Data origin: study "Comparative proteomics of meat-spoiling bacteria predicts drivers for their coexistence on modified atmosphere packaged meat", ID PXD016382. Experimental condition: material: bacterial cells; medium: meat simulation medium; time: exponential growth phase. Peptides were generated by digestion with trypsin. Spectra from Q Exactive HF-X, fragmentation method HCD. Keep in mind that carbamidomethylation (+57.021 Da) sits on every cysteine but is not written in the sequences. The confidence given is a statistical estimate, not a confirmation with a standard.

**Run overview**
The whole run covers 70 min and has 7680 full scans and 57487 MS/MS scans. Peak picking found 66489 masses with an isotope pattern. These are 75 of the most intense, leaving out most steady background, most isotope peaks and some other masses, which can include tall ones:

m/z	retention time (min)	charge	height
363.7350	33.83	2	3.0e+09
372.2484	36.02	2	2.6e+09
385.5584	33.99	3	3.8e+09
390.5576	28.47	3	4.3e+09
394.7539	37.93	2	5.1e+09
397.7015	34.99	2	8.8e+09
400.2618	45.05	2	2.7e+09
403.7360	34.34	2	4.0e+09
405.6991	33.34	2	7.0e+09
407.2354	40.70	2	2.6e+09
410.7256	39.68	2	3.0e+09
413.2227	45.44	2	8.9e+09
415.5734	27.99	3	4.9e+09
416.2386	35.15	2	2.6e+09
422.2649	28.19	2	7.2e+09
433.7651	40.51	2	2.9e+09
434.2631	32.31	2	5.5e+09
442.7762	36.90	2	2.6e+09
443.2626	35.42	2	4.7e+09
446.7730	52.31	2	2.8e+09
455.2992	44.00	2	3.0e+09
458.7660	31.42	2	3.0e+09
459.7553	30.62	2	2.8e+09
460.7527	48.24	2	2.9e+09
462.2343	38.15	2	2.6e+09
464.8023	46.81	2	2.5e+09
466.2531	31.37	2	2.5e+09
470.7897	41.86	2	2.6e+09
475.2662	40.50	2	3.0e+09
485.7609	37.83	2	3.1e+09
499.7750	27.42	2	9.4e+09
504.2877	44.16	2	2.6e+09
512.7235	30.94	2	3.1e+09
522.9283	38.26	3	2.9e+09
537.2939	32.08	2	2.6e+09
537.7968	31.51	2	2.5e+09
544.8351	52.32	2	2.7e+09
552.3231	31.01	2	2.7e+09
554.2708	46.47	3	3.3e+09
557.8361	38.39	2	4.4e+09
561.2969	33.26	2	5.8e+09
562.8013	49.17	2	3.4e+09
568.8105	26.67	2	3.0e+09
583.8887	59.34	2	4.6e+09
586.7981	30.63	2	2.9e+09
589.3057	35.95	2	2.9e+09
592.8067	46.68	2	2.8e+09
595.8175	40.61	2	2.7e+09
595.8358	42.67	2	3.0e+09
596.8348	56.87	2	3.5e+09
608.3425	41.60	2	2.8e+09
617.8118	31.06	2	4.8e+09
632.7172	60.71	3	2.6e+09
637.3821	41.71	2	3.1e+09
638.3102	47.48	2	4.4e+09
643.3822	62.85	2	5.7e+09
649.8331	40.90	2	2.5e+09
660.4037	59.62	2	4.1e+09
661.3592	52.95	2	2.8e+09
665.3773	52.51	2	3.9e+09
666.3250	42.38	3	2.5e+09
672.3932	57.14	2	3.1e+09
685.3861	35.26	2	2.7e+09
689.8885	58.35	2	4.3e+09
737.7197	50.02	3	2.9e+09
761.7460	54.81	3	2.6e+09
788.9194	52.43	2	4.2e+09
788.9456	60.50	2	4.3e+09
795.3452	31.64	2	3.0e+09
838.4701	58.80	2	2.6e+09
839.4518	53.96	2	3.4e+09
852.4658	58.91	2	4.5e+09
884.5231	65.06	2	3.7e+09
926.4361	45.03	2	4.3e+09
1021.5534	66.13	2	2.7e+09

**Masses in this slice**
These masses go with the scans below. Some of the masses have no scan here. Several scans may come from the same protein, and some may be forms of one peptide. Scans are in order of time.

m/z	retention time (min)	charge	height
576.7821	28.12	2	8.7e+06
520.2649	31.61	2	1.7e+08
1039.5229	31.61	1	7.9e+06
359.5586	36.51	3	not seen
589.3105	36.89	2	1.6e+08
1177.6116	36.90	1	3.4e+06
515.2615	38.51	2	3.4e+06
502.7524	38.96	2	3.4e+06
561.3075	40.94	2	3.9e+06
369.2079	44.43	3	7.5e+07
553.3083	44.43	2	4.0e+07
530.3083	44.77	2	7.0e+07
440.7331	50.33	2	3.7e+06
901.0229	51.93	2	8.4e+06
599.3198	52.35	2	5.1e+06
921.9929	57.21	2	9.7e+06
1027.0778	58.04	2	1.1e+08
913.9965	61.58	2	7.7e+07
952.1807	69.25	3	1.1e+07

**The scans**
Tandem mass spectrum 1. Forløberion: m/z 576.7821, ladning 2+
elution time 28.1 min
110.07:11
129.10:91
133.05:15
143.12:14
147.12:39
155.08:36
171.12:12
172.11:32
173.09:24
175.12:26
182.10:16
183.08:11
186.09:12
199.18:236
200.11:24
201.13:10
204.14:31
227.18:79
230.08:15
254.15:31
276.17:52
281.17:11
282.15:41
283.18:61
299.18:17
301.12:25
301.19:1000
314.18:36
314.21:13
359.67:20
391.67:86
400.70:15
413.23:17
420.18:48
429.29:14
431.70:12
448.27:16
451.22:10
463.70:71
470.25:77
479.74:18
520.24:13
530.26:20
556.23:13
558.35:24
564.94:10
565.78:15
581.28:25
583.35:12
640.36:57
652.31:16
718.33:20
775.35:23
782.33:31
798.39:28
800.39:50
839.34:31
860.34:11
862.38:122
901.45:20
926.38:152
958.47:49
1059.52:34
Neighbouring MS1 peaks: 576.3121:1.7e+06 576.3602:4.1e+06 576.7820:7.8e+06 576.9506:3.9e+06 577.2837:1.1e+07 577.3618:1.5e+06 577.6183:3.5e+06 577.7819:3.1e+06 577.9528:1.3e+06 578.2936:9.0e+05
Fragment ions: y_1 +R = 175.12; y_4 +M[+15.9949]M[+15.9949]S = 556.23; y_6 +PE = 782.33; y_6^2 = 391.67; y_7^2 +G = 420.18; y_8 +S = 926.38; y_8^2 = 463.70; y_9^2 +I = 520.24; b_2 +II = 227.18; b_3 +S = 314.21; y_6-CH4SO = 718.33; y_6-CH4SO^2 = 359.67; y_7-CH4SO = 775.35; y_8-CH4SO = 862.38; y_8-CH4SO^2 = 431.70; a_2 = 199.18
Likeliest peptide: IISGPEM[+15.9949]M[+15.9949]SR
Reliability: 99%
Source protein: Ribonuclease J (rnjB, A0A1D2KR52)
Likely co-fragmented peptide: QAVANDATGTCGIGHTR/3 at m/z 576.95, with b_2 = 200.11; y_2 = 276.17; b_3 = 299.18; y_3 = 413.23; y_4 = 470.25; y_6 = 640.36; y_7 = 800.39; y_8 = 901.45; y_9 = 958.47; y_10 = 1059.52

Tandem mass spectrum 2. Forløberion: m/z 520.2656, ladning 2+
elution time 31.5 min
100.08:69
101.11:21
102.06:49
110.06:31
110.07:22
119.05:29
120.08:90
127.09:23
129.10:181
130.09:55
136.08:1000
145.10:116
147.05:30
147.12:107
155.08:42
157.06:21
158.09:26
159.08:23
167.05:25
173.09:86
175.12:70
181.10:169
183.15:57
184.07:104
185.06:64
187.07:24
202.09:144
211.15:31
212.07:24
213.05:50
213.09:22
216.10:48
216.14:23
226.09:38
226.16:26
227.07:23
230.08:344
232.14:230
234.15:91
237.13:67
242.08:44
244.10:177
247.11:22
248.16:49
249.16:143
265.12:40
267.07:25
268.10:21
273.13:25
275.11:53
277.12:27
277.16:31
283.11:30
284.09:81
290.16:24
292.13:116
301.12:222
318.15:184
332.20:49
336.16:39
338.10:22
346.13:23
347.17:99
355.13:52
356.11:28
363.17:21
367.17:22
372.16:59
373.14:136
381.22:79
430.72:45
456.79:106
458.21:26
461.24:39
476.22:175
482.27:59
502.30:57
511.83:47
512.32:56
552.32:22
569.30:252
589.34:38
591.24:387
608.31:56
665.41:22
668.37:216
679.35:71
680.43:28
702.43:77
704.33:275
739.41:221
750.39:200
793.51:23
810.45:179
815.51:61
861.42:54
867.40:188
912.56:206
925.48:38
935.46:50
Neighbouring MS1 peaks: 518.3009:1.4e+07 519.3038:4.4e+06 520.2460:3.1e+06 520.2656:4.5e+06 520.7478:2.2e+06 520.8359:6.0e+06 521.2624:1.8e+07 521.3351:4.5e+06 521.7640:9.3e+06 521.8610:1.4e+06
Fragment ions: y_1 +K = 147.12; y_2 +S = 234.15; y_3 +F = 381.22; y_4 +T = 482.27; y_5 +S = 569.30; y_6 +V = 668.37; y_7 +A = 739.41; y_8 +A = 810.45; y_9 +D = 925.48; b_2 +ND = 230.08; b_3 +A = 301.12; b_4 +A = 372.16; y_1-H2O = 129.10; y_1-NH3 = 130.09; y_2-H2O = 216.14; b_2-H2O = 212.07; b_2-NH3 = 213.05; b_3-H2O = 283.11; b_3-NH3 = 284.09; b_4-NH3 = 355.13; a_2 = 202.09; a_3 = 273.13; internal STF-H2O = 318.15; internal STF = 336.16; immonium K = 101.11; immonium F = 120.08
Likeliest peptide: NDAAVSTFSK
Reliability: 99%
Source protein: Ribonuclease J (rnjB, A0A1D2KR52)
Likely co-fragmented peptide: KPIINNITK/2 at m/z 520.83, with b_2 = 226.16; y_2 = 248.16; y_5 = 589.34; y_6 = 702.43; b_7 = 793.51; y_7 = 815.51; y_8 = 912.56

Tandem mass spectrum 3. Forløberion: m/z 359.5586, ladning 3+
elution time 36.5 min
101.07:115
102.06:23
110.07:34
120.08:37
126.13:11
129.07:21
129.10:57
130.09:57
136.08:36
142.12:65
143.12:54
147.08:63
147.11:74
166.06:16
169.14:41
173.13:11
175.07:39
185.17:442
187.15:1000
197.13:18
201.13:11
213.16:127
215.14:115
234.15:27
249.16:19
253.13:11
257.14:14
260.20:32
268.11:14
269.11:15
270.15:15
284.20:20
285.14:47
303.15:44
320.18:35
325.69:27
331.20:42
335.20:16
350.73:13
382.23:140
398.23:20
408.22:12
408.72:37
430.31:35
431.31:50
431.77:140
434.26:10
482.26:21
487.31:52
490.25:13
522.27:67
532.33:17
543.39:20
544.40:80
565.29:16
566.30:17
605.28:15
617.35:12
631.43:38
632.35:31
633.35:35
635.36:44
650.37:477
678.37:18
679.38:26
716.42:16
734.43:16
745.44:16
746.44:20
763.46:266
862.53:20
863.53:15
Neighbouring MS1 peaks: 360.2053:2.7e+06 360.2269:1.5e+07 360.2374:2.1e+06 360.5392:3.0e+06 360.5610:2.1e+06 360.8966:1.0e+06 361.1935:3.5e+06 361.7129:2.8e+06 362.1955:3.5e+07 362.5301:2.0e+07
Fragment ions: y_1 +K = 147.11; y_2 +S = 234.15; y_3 +P = 331.20; y_4 +R = 487.31; y_5 +Y = 650.37; y_5^2 = 325.69; y_6 +L = 763.46; y_6^2 = 382.23; y_7 +V = 862.53; y_7^2 = 431.77; b_2 +TI = 215.14; y_1-H2O = 129.10; y_1-NH3 = 130.09; y_5-NH3 = 633.35; y_6-H2O = 745.44; b_2-H2O = 197.13; a_2 = 187.15; internal IV-CO = 185.17; internal IV = 213.16; internal YR = 320.18; internal VLYR = 532.33; immonium Y = 136.08
Likeliest peptide: TIVLYRPSK
Reliability: 99%
Source protein: 50S RNA-binding protein (yqeI, A0A1D2LFP2)

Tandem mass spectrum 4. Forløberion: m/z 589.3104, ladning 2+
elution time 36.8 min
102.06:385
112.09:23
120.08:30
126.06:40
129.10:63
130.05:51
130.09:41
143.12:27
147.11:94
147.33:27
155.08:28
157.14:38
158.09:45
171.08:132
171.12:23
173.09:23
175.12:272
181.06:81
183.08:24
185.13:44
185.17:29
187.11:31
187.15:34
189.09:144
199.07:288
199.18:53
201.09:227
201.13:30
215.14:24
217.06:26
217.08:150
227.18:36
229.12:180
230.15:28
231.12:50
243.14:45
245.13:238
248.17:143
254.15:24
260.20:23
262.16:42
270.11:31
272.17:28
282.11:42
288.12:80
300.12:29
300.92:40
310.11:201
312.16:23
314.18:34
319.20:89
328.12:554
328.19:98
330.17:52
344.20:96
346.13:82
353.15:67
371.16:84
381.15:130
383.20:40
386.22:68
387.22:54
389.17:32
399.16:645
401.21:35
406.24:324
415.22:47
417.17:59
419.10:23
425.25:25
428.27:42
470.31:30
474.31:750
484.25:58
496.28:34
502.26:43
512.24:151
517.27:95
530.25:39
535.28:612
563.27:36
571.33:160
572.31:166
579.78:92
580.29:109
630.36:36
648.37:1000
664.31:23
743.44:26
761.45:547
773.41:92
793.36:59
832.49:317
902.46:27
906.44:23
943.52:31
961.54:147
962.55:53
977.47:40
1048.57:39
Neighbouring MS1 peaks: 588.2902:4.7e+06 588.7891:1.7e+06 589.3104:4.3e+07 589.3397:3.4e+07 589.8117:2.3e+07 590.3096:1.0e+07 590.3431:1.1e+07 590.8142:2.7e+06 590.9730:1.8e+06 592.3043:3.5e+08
Fragment ions: y_1 +K = 147.11; y_2 +T = 248.17; y_3 +A = 319.20; y_4 +S = 406.24; y_5 +E = 535.28; y_6 +I = 648.37; y_7 +L = 761.45; y_8 +A = 832.49; y_9 +E = 961.54; y_10 +S = 1048.57; b_2 +ES = 217.08; b_3 +E = 346.13; b_4 +A = 417.17; b_5 +L = 530.25; y_1-H2O = 129.10; y_1-NH3 = 130.09; y_2-H2O = 230.15; y_5-H2O = 517.27; y_6-H2O = 630.36; y_7-H2O = 743.44; y_9-H2O = 943.52; b_2-H2O = 199.07; b_3-H2O = 328.12; b_4-H2O = 399.16; b_5-H2O = 512.24; a_1 = 102.06; a_2 = 189.09; a_4 = 389.17; a_5 = 502.26; internal AT-H2O = 155.08; internal AL-CO = 157.14; internal AT = 173.09; internal EA-H2O = 183.08; internal AL = 185.13; internal LI-CO = 199.18; internal EA = 201.09; internal IE-CO = 215.14; internal LI = 227.18; internal IE = 243.14; internal SEA-H2O = 270.11; internal SEA = 288.12; internal IES-H2O = 312.16; internal EAL = 314.18; internal IES = 330.17; internal SEAL = 401.21
Likeliest peptide: ESEALIESATK
Reliability: 99%
Source protein: Ribonuclease J (rnjB, A0A1D2KR52)
Likely co-fragmented peptide: VATIEYDPNR/2 at m/z 589.30, with b_2 = 171.12; y_1 = 175.12; y_3 = 386.22; y_5 = 664.31; y_6 = 793.36; y_7 = 906.44

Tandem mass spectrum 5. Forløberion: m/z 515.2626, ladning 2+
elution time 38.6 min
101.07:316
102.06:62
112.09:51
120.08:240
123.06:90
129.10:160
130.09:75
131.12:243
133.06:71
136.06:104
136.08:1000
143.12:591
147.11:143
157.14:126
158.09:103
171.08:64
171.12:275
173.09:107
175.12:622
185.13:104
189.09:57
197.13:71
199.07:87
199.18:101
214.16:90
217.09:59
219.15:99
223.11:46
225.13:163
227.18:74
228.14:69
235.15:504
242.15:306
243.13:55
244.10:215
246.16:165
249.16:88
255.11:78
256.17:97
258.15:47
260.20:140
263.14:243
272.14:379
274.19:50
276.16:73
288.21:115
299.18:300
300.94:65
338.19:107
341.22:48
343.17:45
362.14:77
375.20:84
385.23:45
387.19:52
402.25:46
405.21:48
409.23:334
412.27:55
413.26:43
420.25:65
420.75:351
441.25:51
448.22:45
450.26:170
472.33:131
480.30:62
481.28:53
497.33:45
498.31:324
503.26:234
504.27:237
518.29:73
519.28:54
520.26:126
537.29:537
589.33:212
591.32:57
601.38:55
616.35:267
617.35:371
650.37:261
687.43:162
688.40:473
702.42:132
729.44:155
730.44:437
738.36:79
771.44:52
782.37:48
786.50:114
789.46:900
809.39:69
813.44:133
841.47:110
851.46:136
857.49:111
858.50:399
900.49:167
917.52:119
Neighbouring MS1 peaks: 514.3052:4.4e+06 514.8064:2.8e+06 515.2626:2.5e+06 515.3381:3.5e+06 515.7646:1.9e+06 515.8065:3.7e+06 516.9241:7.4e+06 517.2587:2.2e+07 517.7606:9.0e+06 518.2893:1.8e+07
Fragment ions: y_1 +R = 175.12; y_2 +Y = 338.19; y_3 +A = 409.23; y_4 +Q = 537.29; y_5 +L = 650.37; y_6 +Y = 813.44; b_2 +ES = 217.09; y_1-NH3 = 158.09; y_4-NH3 = 520.26; b_2-H2O = 199.07; b_3-H2O = 362.14; a_1 = 102.06; a_2 = 189.09; immonium Q = 101.07; immonium R-NH3 = 112.09; immonium Y = 136.08
Likeliest peptide: ESYLQAYR
Reliability: 99%
Source protein: Signal peptidase I (lepB, A0A1D2L5Z0)
Likely co-fragmented peptide: AVQLIQEAR/2 at m/z 514.31, with b_2 = 171.12; y_2 = 246.16; b_3 = 299.18; y_3 = 375.20; y_5 = 616.35; y_6 = 729.44; y_7 = 857.49

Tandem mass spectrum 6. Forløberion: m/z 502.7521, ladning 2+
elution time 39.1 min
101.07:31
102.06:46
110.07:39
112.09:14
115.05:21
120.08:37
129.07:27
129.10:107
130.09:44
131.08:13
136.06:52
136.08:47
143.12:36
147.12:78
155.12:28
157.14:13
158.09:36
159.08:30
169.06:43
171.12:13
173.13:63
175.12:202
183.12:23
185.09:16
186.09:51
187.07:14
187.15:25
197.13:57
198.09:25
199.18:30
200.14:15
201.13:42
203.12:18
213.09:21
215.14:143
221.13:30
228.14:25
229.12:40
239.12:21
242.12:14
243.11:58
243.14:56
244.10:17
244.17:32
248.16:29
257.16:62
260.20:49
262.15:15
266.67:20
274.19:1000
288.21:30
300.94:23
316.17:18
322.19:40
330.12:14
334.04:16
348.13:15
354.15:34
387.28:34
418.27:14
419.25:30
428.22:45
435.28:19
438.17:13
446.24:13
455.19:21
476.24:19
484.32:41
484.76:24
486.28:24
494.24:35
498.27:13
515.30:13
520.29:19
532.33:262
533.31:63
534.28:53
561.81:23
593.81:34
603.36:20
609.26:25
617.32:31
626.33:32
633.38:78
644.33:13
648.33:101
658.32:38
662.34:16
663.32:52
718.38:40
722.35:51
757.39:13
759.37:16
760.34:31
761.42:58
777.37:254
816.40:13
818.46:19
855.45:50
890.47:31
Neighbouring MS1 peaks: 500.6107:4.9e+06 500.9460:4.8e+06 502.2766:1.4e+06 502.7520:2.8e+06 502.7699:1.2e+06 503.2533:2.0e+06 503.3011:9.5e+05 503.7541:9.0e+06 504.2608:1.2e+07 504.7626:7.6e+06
Fragment ions: y_1 +R = 175.12; y_2 +I = 288.21; y_3 +M = 419.25; y_4 +N[+0.9840] = 534.28; y_5 +E = 663.32; y_6 +N = 777.37; b_2 +GG = 115.05; b_3 +I = 228.14; y_1-NH3 = 158.09; y_6-NH3 = 760.34; a_3 = 200.14; precursor-NH3^2 = 494.24; immonium E = 102.06; immonium R-NH3 = 112.09
Likeliest peptide: GGINEN[+0.9840]MIR
Reliability: 95%
Source protein: 50S RNA-binding protein (yqeI, A0A1D2LFP2)

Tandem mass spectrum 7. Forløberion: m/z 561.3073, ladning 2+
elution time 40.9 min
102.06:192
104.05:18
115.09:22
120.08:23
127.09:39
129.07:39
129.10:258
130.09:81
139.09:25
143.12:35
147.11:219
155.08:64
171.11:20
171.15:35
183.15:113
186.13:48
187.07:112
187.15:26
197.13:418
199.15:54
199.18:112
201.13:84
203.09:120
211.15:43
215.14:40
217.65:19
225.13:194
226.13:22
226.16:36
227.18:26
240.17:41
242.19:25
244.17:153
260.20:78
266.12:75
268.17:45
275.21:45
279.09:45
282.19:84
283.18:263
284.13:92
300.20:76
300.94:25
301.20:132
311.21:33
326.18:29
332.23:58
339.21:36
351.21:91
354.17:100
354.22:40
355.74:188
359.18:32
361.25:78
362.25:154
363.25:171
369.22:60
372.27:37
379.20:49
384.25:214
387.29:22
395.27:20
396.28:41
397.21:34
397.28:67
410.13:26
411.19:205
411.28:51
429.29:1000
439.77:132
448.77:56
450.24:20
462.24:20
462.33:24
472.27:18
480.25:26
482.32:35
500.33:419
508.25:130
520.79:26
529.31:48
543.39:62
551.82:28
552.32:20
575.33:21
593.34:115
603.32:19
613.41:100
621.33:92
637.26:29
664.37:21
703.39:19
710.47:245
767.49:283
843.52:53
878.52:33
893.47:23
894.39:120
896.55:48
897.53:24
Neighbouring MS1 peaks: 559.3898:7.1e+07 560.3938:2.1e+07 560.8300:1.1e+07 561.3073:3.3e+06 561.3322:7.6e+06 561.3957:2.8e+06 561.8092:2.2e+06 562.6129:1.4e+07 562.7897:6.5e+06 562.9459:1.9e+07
Fragment ions: y_1 +K = 147.11; y_2 +P = 244.17; y_3 +K = 372.27; y_7 = 843.52; b_2 +M[+15.9949]M = 279.09; b_3 +M = 410.13; b_5 +NL = 637.26; y_1-H2O = 129.10; y_1-NH3 = 130.09; y_2-H2O = 226.16; precursor-CH4SO^2 = 529.31; immonium M = 104.05
Likeliest peptide: M[+15.9949]MMNLLKPK
Reliability: 55%
Close rivals: MM[+15.9949]MNLLKPK (30%)
The peaks do not settle the modification site.
Source protein: Ribonuclease J (rnjB, A0A1D2KR52)

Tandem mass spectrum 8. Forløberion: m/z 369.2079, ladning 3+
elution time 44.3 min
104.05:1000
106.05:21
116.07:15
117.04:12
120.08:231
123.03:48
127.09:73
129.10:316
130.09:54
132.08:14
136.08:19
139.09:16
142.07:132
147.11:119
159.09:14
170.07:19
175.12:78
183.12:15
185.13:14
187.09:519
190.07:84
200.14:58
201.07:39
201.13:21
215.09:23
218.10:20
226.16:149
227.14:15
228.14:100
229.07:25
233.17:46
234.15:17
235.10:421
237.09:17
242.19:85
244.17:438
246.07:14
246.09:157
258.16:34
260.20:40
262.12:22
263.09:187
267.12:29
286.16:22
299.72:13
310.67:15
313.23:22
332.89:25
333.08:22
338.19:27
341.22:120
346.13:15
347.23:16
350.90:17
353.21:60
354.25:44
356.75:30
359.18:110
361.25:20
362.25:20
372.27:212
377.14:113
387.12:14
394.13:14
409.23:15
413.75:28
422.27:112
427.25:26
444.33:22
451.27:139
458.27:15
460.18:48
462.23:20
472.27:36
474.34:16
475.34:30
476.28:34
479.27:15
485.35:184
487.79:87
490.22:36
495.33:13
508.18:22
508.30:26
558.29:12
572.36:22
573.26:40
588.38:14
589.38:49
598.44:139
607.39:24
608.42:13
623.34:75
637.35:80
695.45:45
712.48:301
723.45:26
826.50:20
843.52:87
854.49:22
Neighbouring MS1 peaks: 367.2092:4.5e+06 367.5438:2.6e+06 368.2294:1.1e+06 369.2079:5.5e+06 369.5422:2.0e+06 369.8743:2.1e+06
Fragment ions: y_1 +K = 147.11; y_2 +P = 244.17; y_3 +K = 372.27; y_4 +L = 485.35; y_5 +L = 598.44; y_5^2 = 299.72; y_6 +N = 712.48; y_6^2 = 356.75; y_7 +M = 843.52; y_7^2 = 422.27; y_8^2 +M = 487.79; b_2 +MM = 263.09; b_3 +M = 394.13; b_4 +N = 508.18; y_1-H2O = 129.10; y_1-NH3 = 130.09; y_2-H2O = 226.16; y_2-NH3 = 227.14; y_3-H2O = 354.25; y_6-NH3 = 695.45; y_7-NH3 = 826.50; y_7-NH3^2 = 413.75; y_8-NH3^2 = 479.27; a_2 = 235.10; internal NL-CO = 200.14; internal MN-CO = 218.10; internal NL = 228.14; internal LK = 242.19; internal MN = 246.09; internal NLL = 341.22; internal MNL = 359.18; internal MMN = 377.14; internal MNLL = 472.27; internal MMNL = 490.22; immonium M = 104.05
Likeliest peptide: MMMNLLKPK
Reliability: 99%
Source protein: Ribonuclease J (rnjB, A0A1D2KR52)

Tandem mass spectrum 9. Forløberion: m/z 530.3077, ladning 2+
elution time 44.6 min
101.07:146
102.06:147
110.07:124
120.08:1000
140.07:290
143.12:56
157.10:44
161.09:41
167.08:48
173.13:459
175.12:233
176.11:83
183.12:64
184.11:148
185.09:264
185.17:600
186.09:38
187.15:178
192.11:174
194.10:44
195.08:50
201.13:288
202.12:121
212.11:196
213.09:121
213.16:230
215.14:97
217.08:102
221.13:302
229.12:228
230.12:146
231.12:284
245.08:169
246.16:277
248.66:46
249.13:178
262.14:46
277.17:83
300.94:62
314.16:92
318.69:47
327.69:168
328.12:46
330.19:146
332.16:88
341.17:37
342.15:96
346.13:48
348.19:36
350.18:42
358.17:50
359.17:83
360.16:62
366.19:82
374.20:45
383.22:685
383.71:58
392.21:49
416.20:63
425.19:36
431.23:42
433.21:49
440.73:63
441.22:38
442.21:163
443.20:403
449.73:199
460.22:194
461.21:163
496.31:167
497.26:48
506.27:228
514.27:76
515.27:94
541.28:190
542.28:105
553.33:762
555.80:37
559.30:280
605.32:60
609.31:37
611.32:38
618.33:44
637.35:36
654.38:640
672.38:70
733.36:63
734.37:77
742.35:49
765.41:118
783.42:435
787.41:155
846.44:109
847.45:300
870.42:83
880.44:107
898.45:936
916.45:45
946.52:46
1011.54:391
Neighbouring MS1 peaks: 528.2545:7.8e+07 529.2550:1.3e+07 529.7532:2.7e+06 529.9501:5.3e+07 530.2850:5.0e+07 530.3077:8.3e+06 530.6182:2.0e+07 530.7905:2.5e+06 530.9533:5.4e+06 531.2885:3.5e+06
Fragment ions: y_2 +DK = 262.14; y_5 +TLE = 605.32; y_6 +E = 734.37; y_7 +L = 847.45; y_8 +V = 946.52; b_2 +IV = 213.16; y_6-NH3^2 = 359.17; a_2 = 185.17; immonium E = 102.06
Likeliest peptide: IVLETLEDK
Reliability: 90%
Source protein: Ribonuclease J (rnjB, A0A1D2KR52)

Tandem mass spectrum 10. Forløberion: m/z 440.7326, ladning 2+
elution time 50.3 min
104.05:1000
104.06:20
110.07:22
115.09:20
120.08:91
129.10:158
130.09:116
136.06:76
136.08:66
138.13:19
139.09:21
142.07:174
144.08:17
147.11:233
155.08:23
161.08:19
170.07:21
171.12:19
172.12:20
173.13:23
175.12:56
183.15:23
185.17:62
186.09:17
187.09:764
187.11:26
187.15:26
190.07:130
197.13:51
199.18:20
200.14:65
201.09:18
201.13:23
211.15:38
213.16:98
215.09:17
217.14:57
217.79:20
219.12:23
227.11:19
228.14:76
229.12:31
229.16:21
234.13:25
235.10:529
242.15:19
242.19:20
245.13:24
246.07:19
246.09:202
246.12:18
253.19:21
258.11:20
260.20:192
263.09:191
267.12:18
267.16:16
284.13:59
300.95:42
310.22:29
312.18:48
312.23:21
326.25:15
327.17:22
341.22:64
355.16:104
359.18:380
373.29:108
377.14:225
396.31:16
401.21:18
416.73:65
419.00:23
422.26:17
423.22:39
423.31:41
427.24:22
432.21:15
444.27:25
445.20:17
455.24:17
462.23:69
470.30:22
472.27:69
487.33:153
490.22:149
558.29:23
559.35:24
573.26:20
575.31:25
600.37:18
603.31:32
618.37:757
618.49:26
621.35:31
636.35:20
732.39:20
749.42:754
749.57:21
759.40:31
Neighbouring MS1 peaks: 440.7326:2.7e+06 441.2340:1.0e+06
Relative to scan 8, this peptide measures about 225.15 Da lighter. The peaks in common include scan 8's b_2 and y_1. Shifted by that mass: scan 8's y_4 to 260.20 (y_2 here), y_5 to 373.29 (y_3 here), y_6 to 487.33 (y_4 here), y_7 to 618.37 (y_5 here).
Fragment ions: y_1 +K = 147.11; y_2 +L = 260.20; y_3 +L = 373.29; y_4 +N = 487.33; y_5 +M = 618.37; y_6 +M = 749.42; b_2 +MM = 263.09; y_1-H2O = 129.10; y_1-NH3 = 130.09; y_2-H2O = 242.19; y_6-NH3 = 732.39; a_2 = 235.10; precursor-NH3^2 = 432.21; internal NL-CO = 200.14; internal NL = 228.14; internal MN = 246.09; internal NLL = 341.22; internal MNL = 359.18; internal MMN = 377.14; internal MNLL = 472.27; internal MMNL = 490.22; immonium M = 104.05
Likeliest peptide: MMMNLLK
Reliability: 99%
Source protein: Ribonuclease J (rnjB, A0A1D2KR52)

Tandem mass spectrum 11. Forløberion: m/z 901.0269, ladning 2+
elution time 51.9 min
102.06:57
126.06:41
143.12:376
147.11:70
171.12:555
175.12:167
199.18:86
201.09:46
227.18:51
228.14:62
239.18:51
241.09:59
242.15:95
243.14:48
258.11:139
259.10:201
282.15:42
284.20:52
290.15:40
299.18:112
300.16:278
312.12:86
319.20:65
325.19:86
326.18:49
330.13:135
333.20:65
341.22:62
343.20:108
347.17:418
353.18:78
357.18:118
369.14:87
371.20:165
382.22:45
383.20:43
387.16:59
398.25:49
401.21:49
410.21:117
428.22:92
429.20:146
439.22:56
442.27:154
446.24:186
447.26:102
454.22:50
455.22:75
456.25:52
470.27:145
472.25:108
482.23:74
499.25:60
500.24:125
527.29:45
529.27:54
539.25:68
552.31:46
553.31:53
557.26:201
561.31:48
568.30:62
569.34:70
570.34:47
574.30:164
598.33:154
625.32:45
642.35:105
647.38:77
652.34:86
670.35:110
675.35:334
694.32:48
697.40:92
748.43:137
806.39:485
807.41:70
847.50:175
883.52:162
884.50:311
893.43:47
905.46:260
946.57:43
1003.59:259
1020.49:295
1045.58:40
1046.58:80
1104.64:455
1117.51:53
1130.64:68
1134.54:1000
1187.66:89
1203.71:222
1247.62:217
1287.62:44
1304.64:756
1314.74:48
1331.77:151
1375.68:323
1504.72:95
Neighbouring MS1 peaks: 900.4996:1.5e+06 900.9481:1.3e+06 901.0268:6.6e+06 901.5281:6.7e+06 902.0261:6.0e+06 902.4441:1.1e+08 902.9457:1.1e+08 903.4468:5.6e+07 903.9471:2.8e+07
Fragment ions: y_1 +K = 147.11; y_3 +TA = 319.20; y_4 +Q = 447.26; y_6 +SI = 647.38; y_7 +T = 748.43; y_8 +V = 847.50; y_9 +V = 946.57; y_10 +G = 1003.59; y_11 +T = 1104.64; y_12 +V = 1203.71; y_13 +Q = 1331.77; b_2 +VA = 171.12; b_3 +E = 300.16; b_4 +G = 357.18; b_5 +L = 470.27; b_6 +Q = 598.33; b_7 +V = 697.40; y_13-NH3 = 1314.74; b_3-H2O = 282.15; a_2 = 143.12; a_5 = 442.27; a_6 = 570.34; internal AEG = 258.11; internal GLQ = 299.18; internal IQT-H2O = 325.19; internal LQV = 341.22; internal IQT = 343.20; internal AEGL = 371.20; internal GLQV = 398.25; internal EGLQ = 428.22; immonium E = 102.06
Likeliest peptide: VAEGLQVTGVVTSIQTAK
Reliability: 90%
Source protein: Ribose-5-phosphate isomerase A (rpiA, A0A1D2L1I5)
Likely co-fragmented peptide: AVITTEGPLLIM[+15.9949]AGAGSGK/2 at m/z 901.51, with b_3 = 284.20; y_8 = 694.32; y_9 = 807.41; y_12 = 1130.64; y_13 = 1187.66

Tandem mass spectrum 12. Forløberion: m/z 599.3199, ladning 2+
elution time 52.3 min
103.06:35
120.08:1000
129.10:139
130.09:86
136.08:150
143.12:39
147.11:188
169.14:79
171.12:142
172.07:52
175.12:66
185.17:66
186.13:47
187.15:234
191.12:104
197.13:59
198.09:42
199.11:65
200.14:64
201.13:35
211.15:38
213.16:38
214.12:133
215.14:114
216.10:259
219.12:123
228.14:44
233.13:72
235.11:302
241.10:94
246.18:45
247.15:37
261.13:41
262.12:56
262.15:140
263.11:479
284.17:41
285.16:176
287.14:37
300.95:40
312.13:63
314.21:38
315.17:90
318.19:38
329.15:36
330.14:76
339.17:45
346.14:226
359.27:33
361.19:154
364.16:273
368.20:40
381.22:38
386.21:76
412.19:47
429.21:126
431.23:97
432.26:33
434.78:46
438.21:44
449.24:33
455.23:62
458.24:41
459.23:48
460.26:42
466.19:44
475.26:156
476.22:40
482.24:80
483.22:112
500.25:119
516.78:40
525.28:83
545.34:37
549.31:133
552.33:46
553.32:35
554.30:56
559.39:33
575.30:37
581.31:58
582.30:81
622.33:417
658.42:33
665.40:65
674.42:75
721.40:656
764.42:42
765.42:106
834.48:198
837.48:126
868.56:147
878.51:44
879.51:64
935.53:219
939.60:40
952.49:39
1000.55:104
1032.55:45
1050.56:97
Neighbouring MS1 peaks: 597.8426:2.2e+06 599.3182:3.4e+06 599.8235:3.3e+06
Fragment ions: y_1 +K = 147.11; y_4 +NVD = 475.26; y_5 +F = 622.33; y_6 +V = 721.40; y_7 +I = 834.48; y_8 +T = 935.53; y_9 +D = 1050.56; b_2 +FD = 263.11; b_3 +T = 364.16; y_1-H2O = 129.10; y_1-NH3 = 130.09; y_4-NH3 = 458.24; y_9-H2O = 1032.55; y_9-H2O^2 = 516.78; b_3-H2O = 346.14; b_4-H2O = 459.23; a_2 = 235.11; internal IV-CO = 185.17; internal NV-CO = 186.13; internal TI-CO = 187.15; internal TI-H2O = 197.13; internal IV = 213.16; internal NV = 214.12; internal TI = 215.14; internal VF = 247.15; internal FN = 262.12; internal TIV = 314.21; internal NVD = 329.15; internal VFN = 361.19; internal VFNV = 460.26; internal FNVD = 476.22; immonium F = 120.08
Likeliest peptide: FDTIVFNVDK
Reliability: 99%
Source protein: Signal peptidase I (lepB, A0A1D2L5Z0)

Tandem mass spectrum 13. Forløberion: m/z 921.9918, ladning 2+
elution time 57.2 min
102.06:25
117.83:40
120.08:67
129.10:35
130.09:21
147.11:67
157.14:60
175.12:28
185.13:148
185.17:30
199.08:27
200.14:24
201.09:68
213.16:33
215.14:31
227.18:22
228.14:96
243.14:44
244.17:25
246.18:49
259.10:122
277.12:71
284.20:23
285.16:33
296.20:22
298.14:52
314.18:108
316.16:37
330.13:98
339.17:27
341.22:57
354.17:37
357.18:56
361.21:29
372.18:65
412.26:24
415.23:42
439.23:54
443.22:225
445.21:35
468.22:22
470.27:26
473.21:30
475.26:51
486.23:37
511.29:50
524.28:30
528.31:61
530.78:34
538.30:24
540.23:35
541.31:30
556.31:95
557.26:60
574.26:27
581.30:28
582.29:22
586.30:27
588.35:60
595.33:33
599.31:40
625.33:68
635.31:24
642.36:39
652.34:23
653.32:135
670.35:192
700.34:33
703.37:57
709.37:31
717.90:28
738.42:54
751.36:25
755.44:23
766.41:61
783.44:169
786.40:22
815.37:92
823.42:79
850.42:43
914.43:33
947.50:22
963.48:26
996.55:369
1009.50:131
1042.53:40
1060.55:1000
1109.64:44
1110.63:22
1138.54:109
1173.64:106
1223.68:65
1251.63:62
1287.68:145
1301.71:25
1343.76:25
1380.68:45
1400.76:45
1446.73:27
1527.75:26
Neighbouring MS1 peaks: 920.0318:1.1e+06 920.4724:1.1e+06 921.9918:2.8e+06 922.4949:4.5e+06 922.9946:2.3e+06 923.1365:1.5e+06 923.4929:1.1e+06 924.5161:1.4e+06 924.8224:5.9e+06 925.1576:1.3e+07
Fragment ions: y_1 +K = 147.11; y_2 +V = 246.18; y_3 +D = 361.21; y_4 +N = 475.26; y_5 +L = 588.35; y_6 +D = 703.37; y_7 +M[+15.9949] = 850.42; y_9 +PL = 1060.55; y_9^2 = 530.78; y_10 +I = 1173.64; y_11 +N = 1287.68; y_12 +L = 1400.76; b_2 +LA = 185.13; b_3 +E = 314.18; b_4 +E = 443.22; b_5 +L = 556.31; b_6 +N = 670.35; b_7 +I = 783.44; y_1-H2O = 129.10; y_1-NH3 = 130.09; y_7-CH4SO = 786.40; y_9-CH4SO = 996.55; y_9-H2O = 1042.53; y_11-CH4SO = 1223.68; b_6-H2O = 652.34; b_6-NH3 = 653.32; b_7-NH3 = 766.41; a_2 = 157.14; a_4 = 415.23; a_5 = 528.31; a_6 = 642.36; a_7 = 755.44; internal LN-CO = 200.14; internal AE = 201.09; internal EL-CO = 215.14; internal LN = 228.14; internal EL = 243.14; internal EE = 259.10; internal AEE = 330.13; internal ELN-H2O = 339.17; internal LNI = 341.22; internal EEL-H2O = 354.17; internal ELN = 357.18; internal EEL = 372.18; internal ELNI = 470.27; internal PLM[+15.9949]D = 473.21; internal EELN = 486.23; internal PLM[+15.9949]DL = 586.30; internal PLM[+15.9949]DLN = 700.34; immonium E = 102.06
Likeliest peptide: LAEELNIPLM[+15.9949]DLNDVK
Reliability: 99%
Source protein: Ribose-5-phosphate isomerase A (rpiA, A0A1D2L1I5)

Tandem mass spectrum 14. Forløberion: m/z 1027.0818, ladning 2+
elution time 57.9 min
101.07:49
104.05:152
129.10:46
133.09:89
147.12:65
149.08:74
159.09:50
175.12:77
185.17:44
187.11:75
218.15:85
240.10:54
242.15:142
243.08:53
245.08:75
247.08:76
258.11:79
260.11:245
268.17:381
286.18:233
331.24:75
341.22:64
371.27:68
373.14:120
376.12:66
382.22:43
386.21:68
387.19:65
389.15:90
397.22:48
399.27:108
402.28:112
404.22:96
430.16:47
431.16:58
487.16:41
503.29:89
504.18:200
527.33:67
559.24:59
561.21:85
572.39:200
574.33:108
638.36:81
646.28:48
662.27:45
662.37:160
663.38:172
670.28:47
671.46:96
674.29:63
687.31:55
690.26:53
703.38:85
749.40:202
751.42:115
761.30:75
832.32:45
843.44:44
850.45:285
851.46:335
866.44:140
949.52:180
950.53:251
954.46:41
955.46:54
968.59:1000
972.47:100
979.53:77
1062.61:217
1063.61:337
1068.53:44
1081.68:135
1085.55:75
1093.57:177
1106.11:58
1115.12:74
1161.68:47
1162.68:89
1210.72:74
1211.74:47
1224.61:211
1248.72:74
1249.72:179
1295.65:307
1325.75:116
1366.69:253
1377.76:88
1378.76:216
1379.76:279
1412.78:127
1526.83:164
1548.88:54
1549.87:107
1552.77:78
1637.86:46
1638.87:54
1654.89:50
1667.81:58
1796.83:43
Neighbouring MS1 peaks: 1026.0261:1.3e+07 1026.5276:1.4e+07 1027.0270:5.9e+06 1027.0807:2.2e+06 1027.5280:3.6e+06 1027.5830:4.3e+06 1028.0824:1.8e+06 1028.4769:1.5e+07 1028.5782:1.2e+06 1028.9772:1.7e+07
Fragment ions: y_1 +K = 147.12; y_2 +A = 218.15; y_3 +I = 331.24; y_4 +A = 402.28; y_6 +GL = 572.39; y_7 +V = 671.46; y_10 +PAE = 968.59; y_11 +I = 1081.68; y_12 +E = 1210.72; y_13 +D = 1325.75; y_13^2 = 663.38; y_14 +S = 1412.78; y_15 +N = 1526.83; y_16 +Q = 1654.89; b_2 +VS = 187.11; b_3 +V = 286.18; b_4 +L = 399.27; b_5 +Q = 527.33; b_8 +NSD = 843.44; b_10 +EI = 1085.55; y_1-H2O = 129.10; y_16-NH3 = 1637.86; b_3-H2O = 268.17; b_9-H2O = 954.46; b_9-NH3 = 955.46; b_10-NH3 = 1068.53; a_4 = 371.27; internal GLA = 242.15; internal VLQ = 341.22; internal PAEV = 397.22; immonium Q = 101.07; y_16-NH3 M+1 = 1638.87
Likeliest peptide: VSVLQNSDEIPAEVGLAIAK
Reliability: 99%
Source protein: 50S RNA-binding protein (yqeI, A0A1D2LFP2)
Likely co-fragmented peptide: MDEQGIESVLVTSPYNLR/2 at m/z 1026.03, with y_1 = 175.12; b_2 = 247.08; b_3 = 376.12; b_4 = 504.18; b_5 = 561.21; y_5 = 662.37; b_6 = 674.29; y_6 = 749.40; y_7 = 850.45; y_8 = 949.52; y_9 = 1062.61; y_10 = 1161.68; y_11 = 1248.72; y_12 = 1377.76

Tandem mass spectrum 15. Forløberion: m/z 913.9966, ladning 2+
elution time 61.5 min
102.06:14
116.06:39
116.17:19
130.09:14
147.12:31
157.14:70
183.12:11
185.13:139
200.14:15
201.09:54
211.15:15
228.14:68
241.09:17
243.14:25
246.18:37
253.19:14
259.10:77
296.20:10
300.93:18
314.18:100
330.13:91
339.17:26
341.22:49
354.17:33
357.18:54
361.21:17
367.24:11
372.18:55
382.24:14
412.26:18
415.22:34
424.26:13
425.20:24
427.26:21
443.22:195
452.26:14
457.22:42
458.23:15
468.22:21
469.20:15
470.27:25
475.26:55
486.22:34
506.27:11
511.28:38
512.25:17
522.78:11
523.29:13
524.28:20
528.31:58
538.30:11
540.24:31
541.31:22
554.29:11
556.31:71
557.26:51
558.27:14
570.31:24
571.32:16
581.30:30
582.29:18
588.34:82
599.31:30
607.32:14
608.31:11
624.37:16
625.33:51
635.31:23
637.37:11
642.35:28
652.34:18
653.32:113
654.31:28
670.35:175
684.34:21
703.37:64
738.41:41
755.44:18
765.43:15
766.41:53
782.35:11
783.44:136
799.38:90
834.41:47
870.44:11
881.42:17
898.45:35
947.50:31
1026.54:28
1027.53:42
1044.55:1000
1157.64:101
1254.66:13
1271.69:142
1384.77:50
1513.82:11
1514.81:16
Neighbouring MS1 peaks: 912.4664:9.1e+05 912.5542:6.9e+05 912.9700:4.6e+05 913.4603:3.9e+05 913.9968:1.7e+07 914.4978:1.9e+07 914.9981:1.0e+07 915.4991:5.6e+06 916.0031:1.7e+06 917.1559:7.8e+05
Relative to scan 13, this peptide measures about 15.99 Da lighter. Shared peaks include scan 13's b_6, b_7, y_1, y_2, y_3, y_4, y_5 and y_6. Shifted by that mass, divided by the ion's charge: that scan's y_7 to 834.41, y_9 to 1044.55, y_9^2 to 522.78, y_10 to 1157.64, y_11 to 1271.69.
Fragment ions: y_1 +K = 147.12; y_2 +V = 246.18; y_3 +D = 361.21; y_4 +N = 475.26; y_5 +L = 588.34; y_6 +D = 703.37; y_7 +M = 834.41; y_8 +L = 947.50; y_9 +P = 1044.55; y_9^2 = 522.78; y_10 +I = 1157.64; y_11 +N = 1271.69; y_12 +L = 1384.77; y_13 +E = 1513.82; b_2 +LA = 185.13; b_3 +E = 314.18; b_4 +E = 443.22; b_5 +L = 556.31; b_6 +N = 670.35; b_7 +I = 783.44; y_1-NH3 = 130.09; y_4-NH3 = 458.23; y_5-NH3 = 571.32; y_9-H2O = 1026.54; y_9-NH3 = 1027.53; y_11-NH3 = 1254.66; b_6-H2O = 652.34; b_6-NH3 = 653.32; b_7-H2O = 765.43; b_7-NH3 = 766.41; a_2 = 157.14; a_4 = 415.22; a_5 = 528.31; a_6 = 642.35; a_7 = 755.44; internal LN-CO = 200.14; internal AE = 201.09; internal IP = 211.15; internal LN = 228.14; internal EE-H2O = 241.09; internal EL = 243.14; internal EE = 259.10; internal AEE = 330.13; internal ELN-H2O = 339.17; internal LNI = 341.22; internal EEL-H2O = 354.17; internal ELN = 357.18; internal EEL = 372.18; internal PLMD = 457.22; internal ELNI = 470.27; internal EELN = 486.22; internal PLMDL = 570.31; internal PLMDLN = 684.34; immonium E = 102.06
Likeliest peptide: LAEELNIPLMDLNDVK
Reliability: 99%
Source protein: Ribose-5-phosphate isomerase A (rpiA, A0A1D2L1I5)

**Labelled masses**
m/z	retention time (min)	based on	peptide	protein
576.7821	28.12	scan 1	IISGPEM[+15.9949]M[+15.9949]SR	rnjB
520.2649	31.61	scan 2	NDAAVSTFSK	rnjB
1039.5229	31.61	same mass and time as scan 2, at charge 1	NDAAVSTFSK	rnjB
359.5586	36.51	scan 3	TIVLYRPSK	yqeI
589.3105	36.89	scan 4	ESEALIESATK	rnjB
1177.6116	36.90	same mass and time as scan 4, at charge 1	ESEALIESATK	rnjB
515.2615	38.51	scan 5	ESYLQAYR	lepB
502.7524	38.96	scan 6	GGINEN[+0.9840]MIR	yqeI
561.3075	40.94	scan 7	M[+15.9949]MMNLLKPK (site uncertain)	rnjB
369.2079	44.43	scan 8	MMMNLLKPK	rnjB
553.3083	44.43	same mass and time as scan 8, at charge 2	MMMNLLKPK	rnjB
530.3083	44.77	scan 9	IVLETLEDK	rnjB
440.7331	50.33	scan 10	MMMNLLK	rnjB
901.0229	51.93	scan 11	VAEGLQVTGVVTSIQTAK	rpiA
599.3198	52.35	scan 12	FDTIVFNVDK	lepB
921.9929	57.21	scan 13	LAEELNIPLM[+15.9949]DLNDVK	rpiA
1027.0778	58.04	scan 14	VSVLQNSDEIPAEVGLAIAK	yqeI
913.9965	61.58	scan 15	LAEELNIPLMDLNDVK	rpiA
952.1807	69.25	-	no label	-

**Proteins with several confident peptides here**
- Scans 1, 2, 4, 7, 8, 9 and 10: 6 peptides of Ribonuclease J (rnjB, A0A1D2KR52). These scans cover residues 354-363, 378-386, 482-491, 498-508 and 513-521 of its 558 residues.
- Scans 3, 6 and 14: 3 peptides of 50S RNA-binding protein (yqeI, A0A1D2LFP2). These scans cover residues 26-34, 48-67 and 80-88 of its 97 residues.
- Scans 5 and 12: 2 peptides of Signal peptidase I (lepB, A0A1D2L5Z0). These scans cover residues 65-74 and 105-112 of its 176 residues.
- Scans 11, 13 and 15: 2 peptides of Ribose-5-phosphate isomerase A (rpiA, A0A1D2L1I5). These scans cover residues 40-73 of its 226 residues.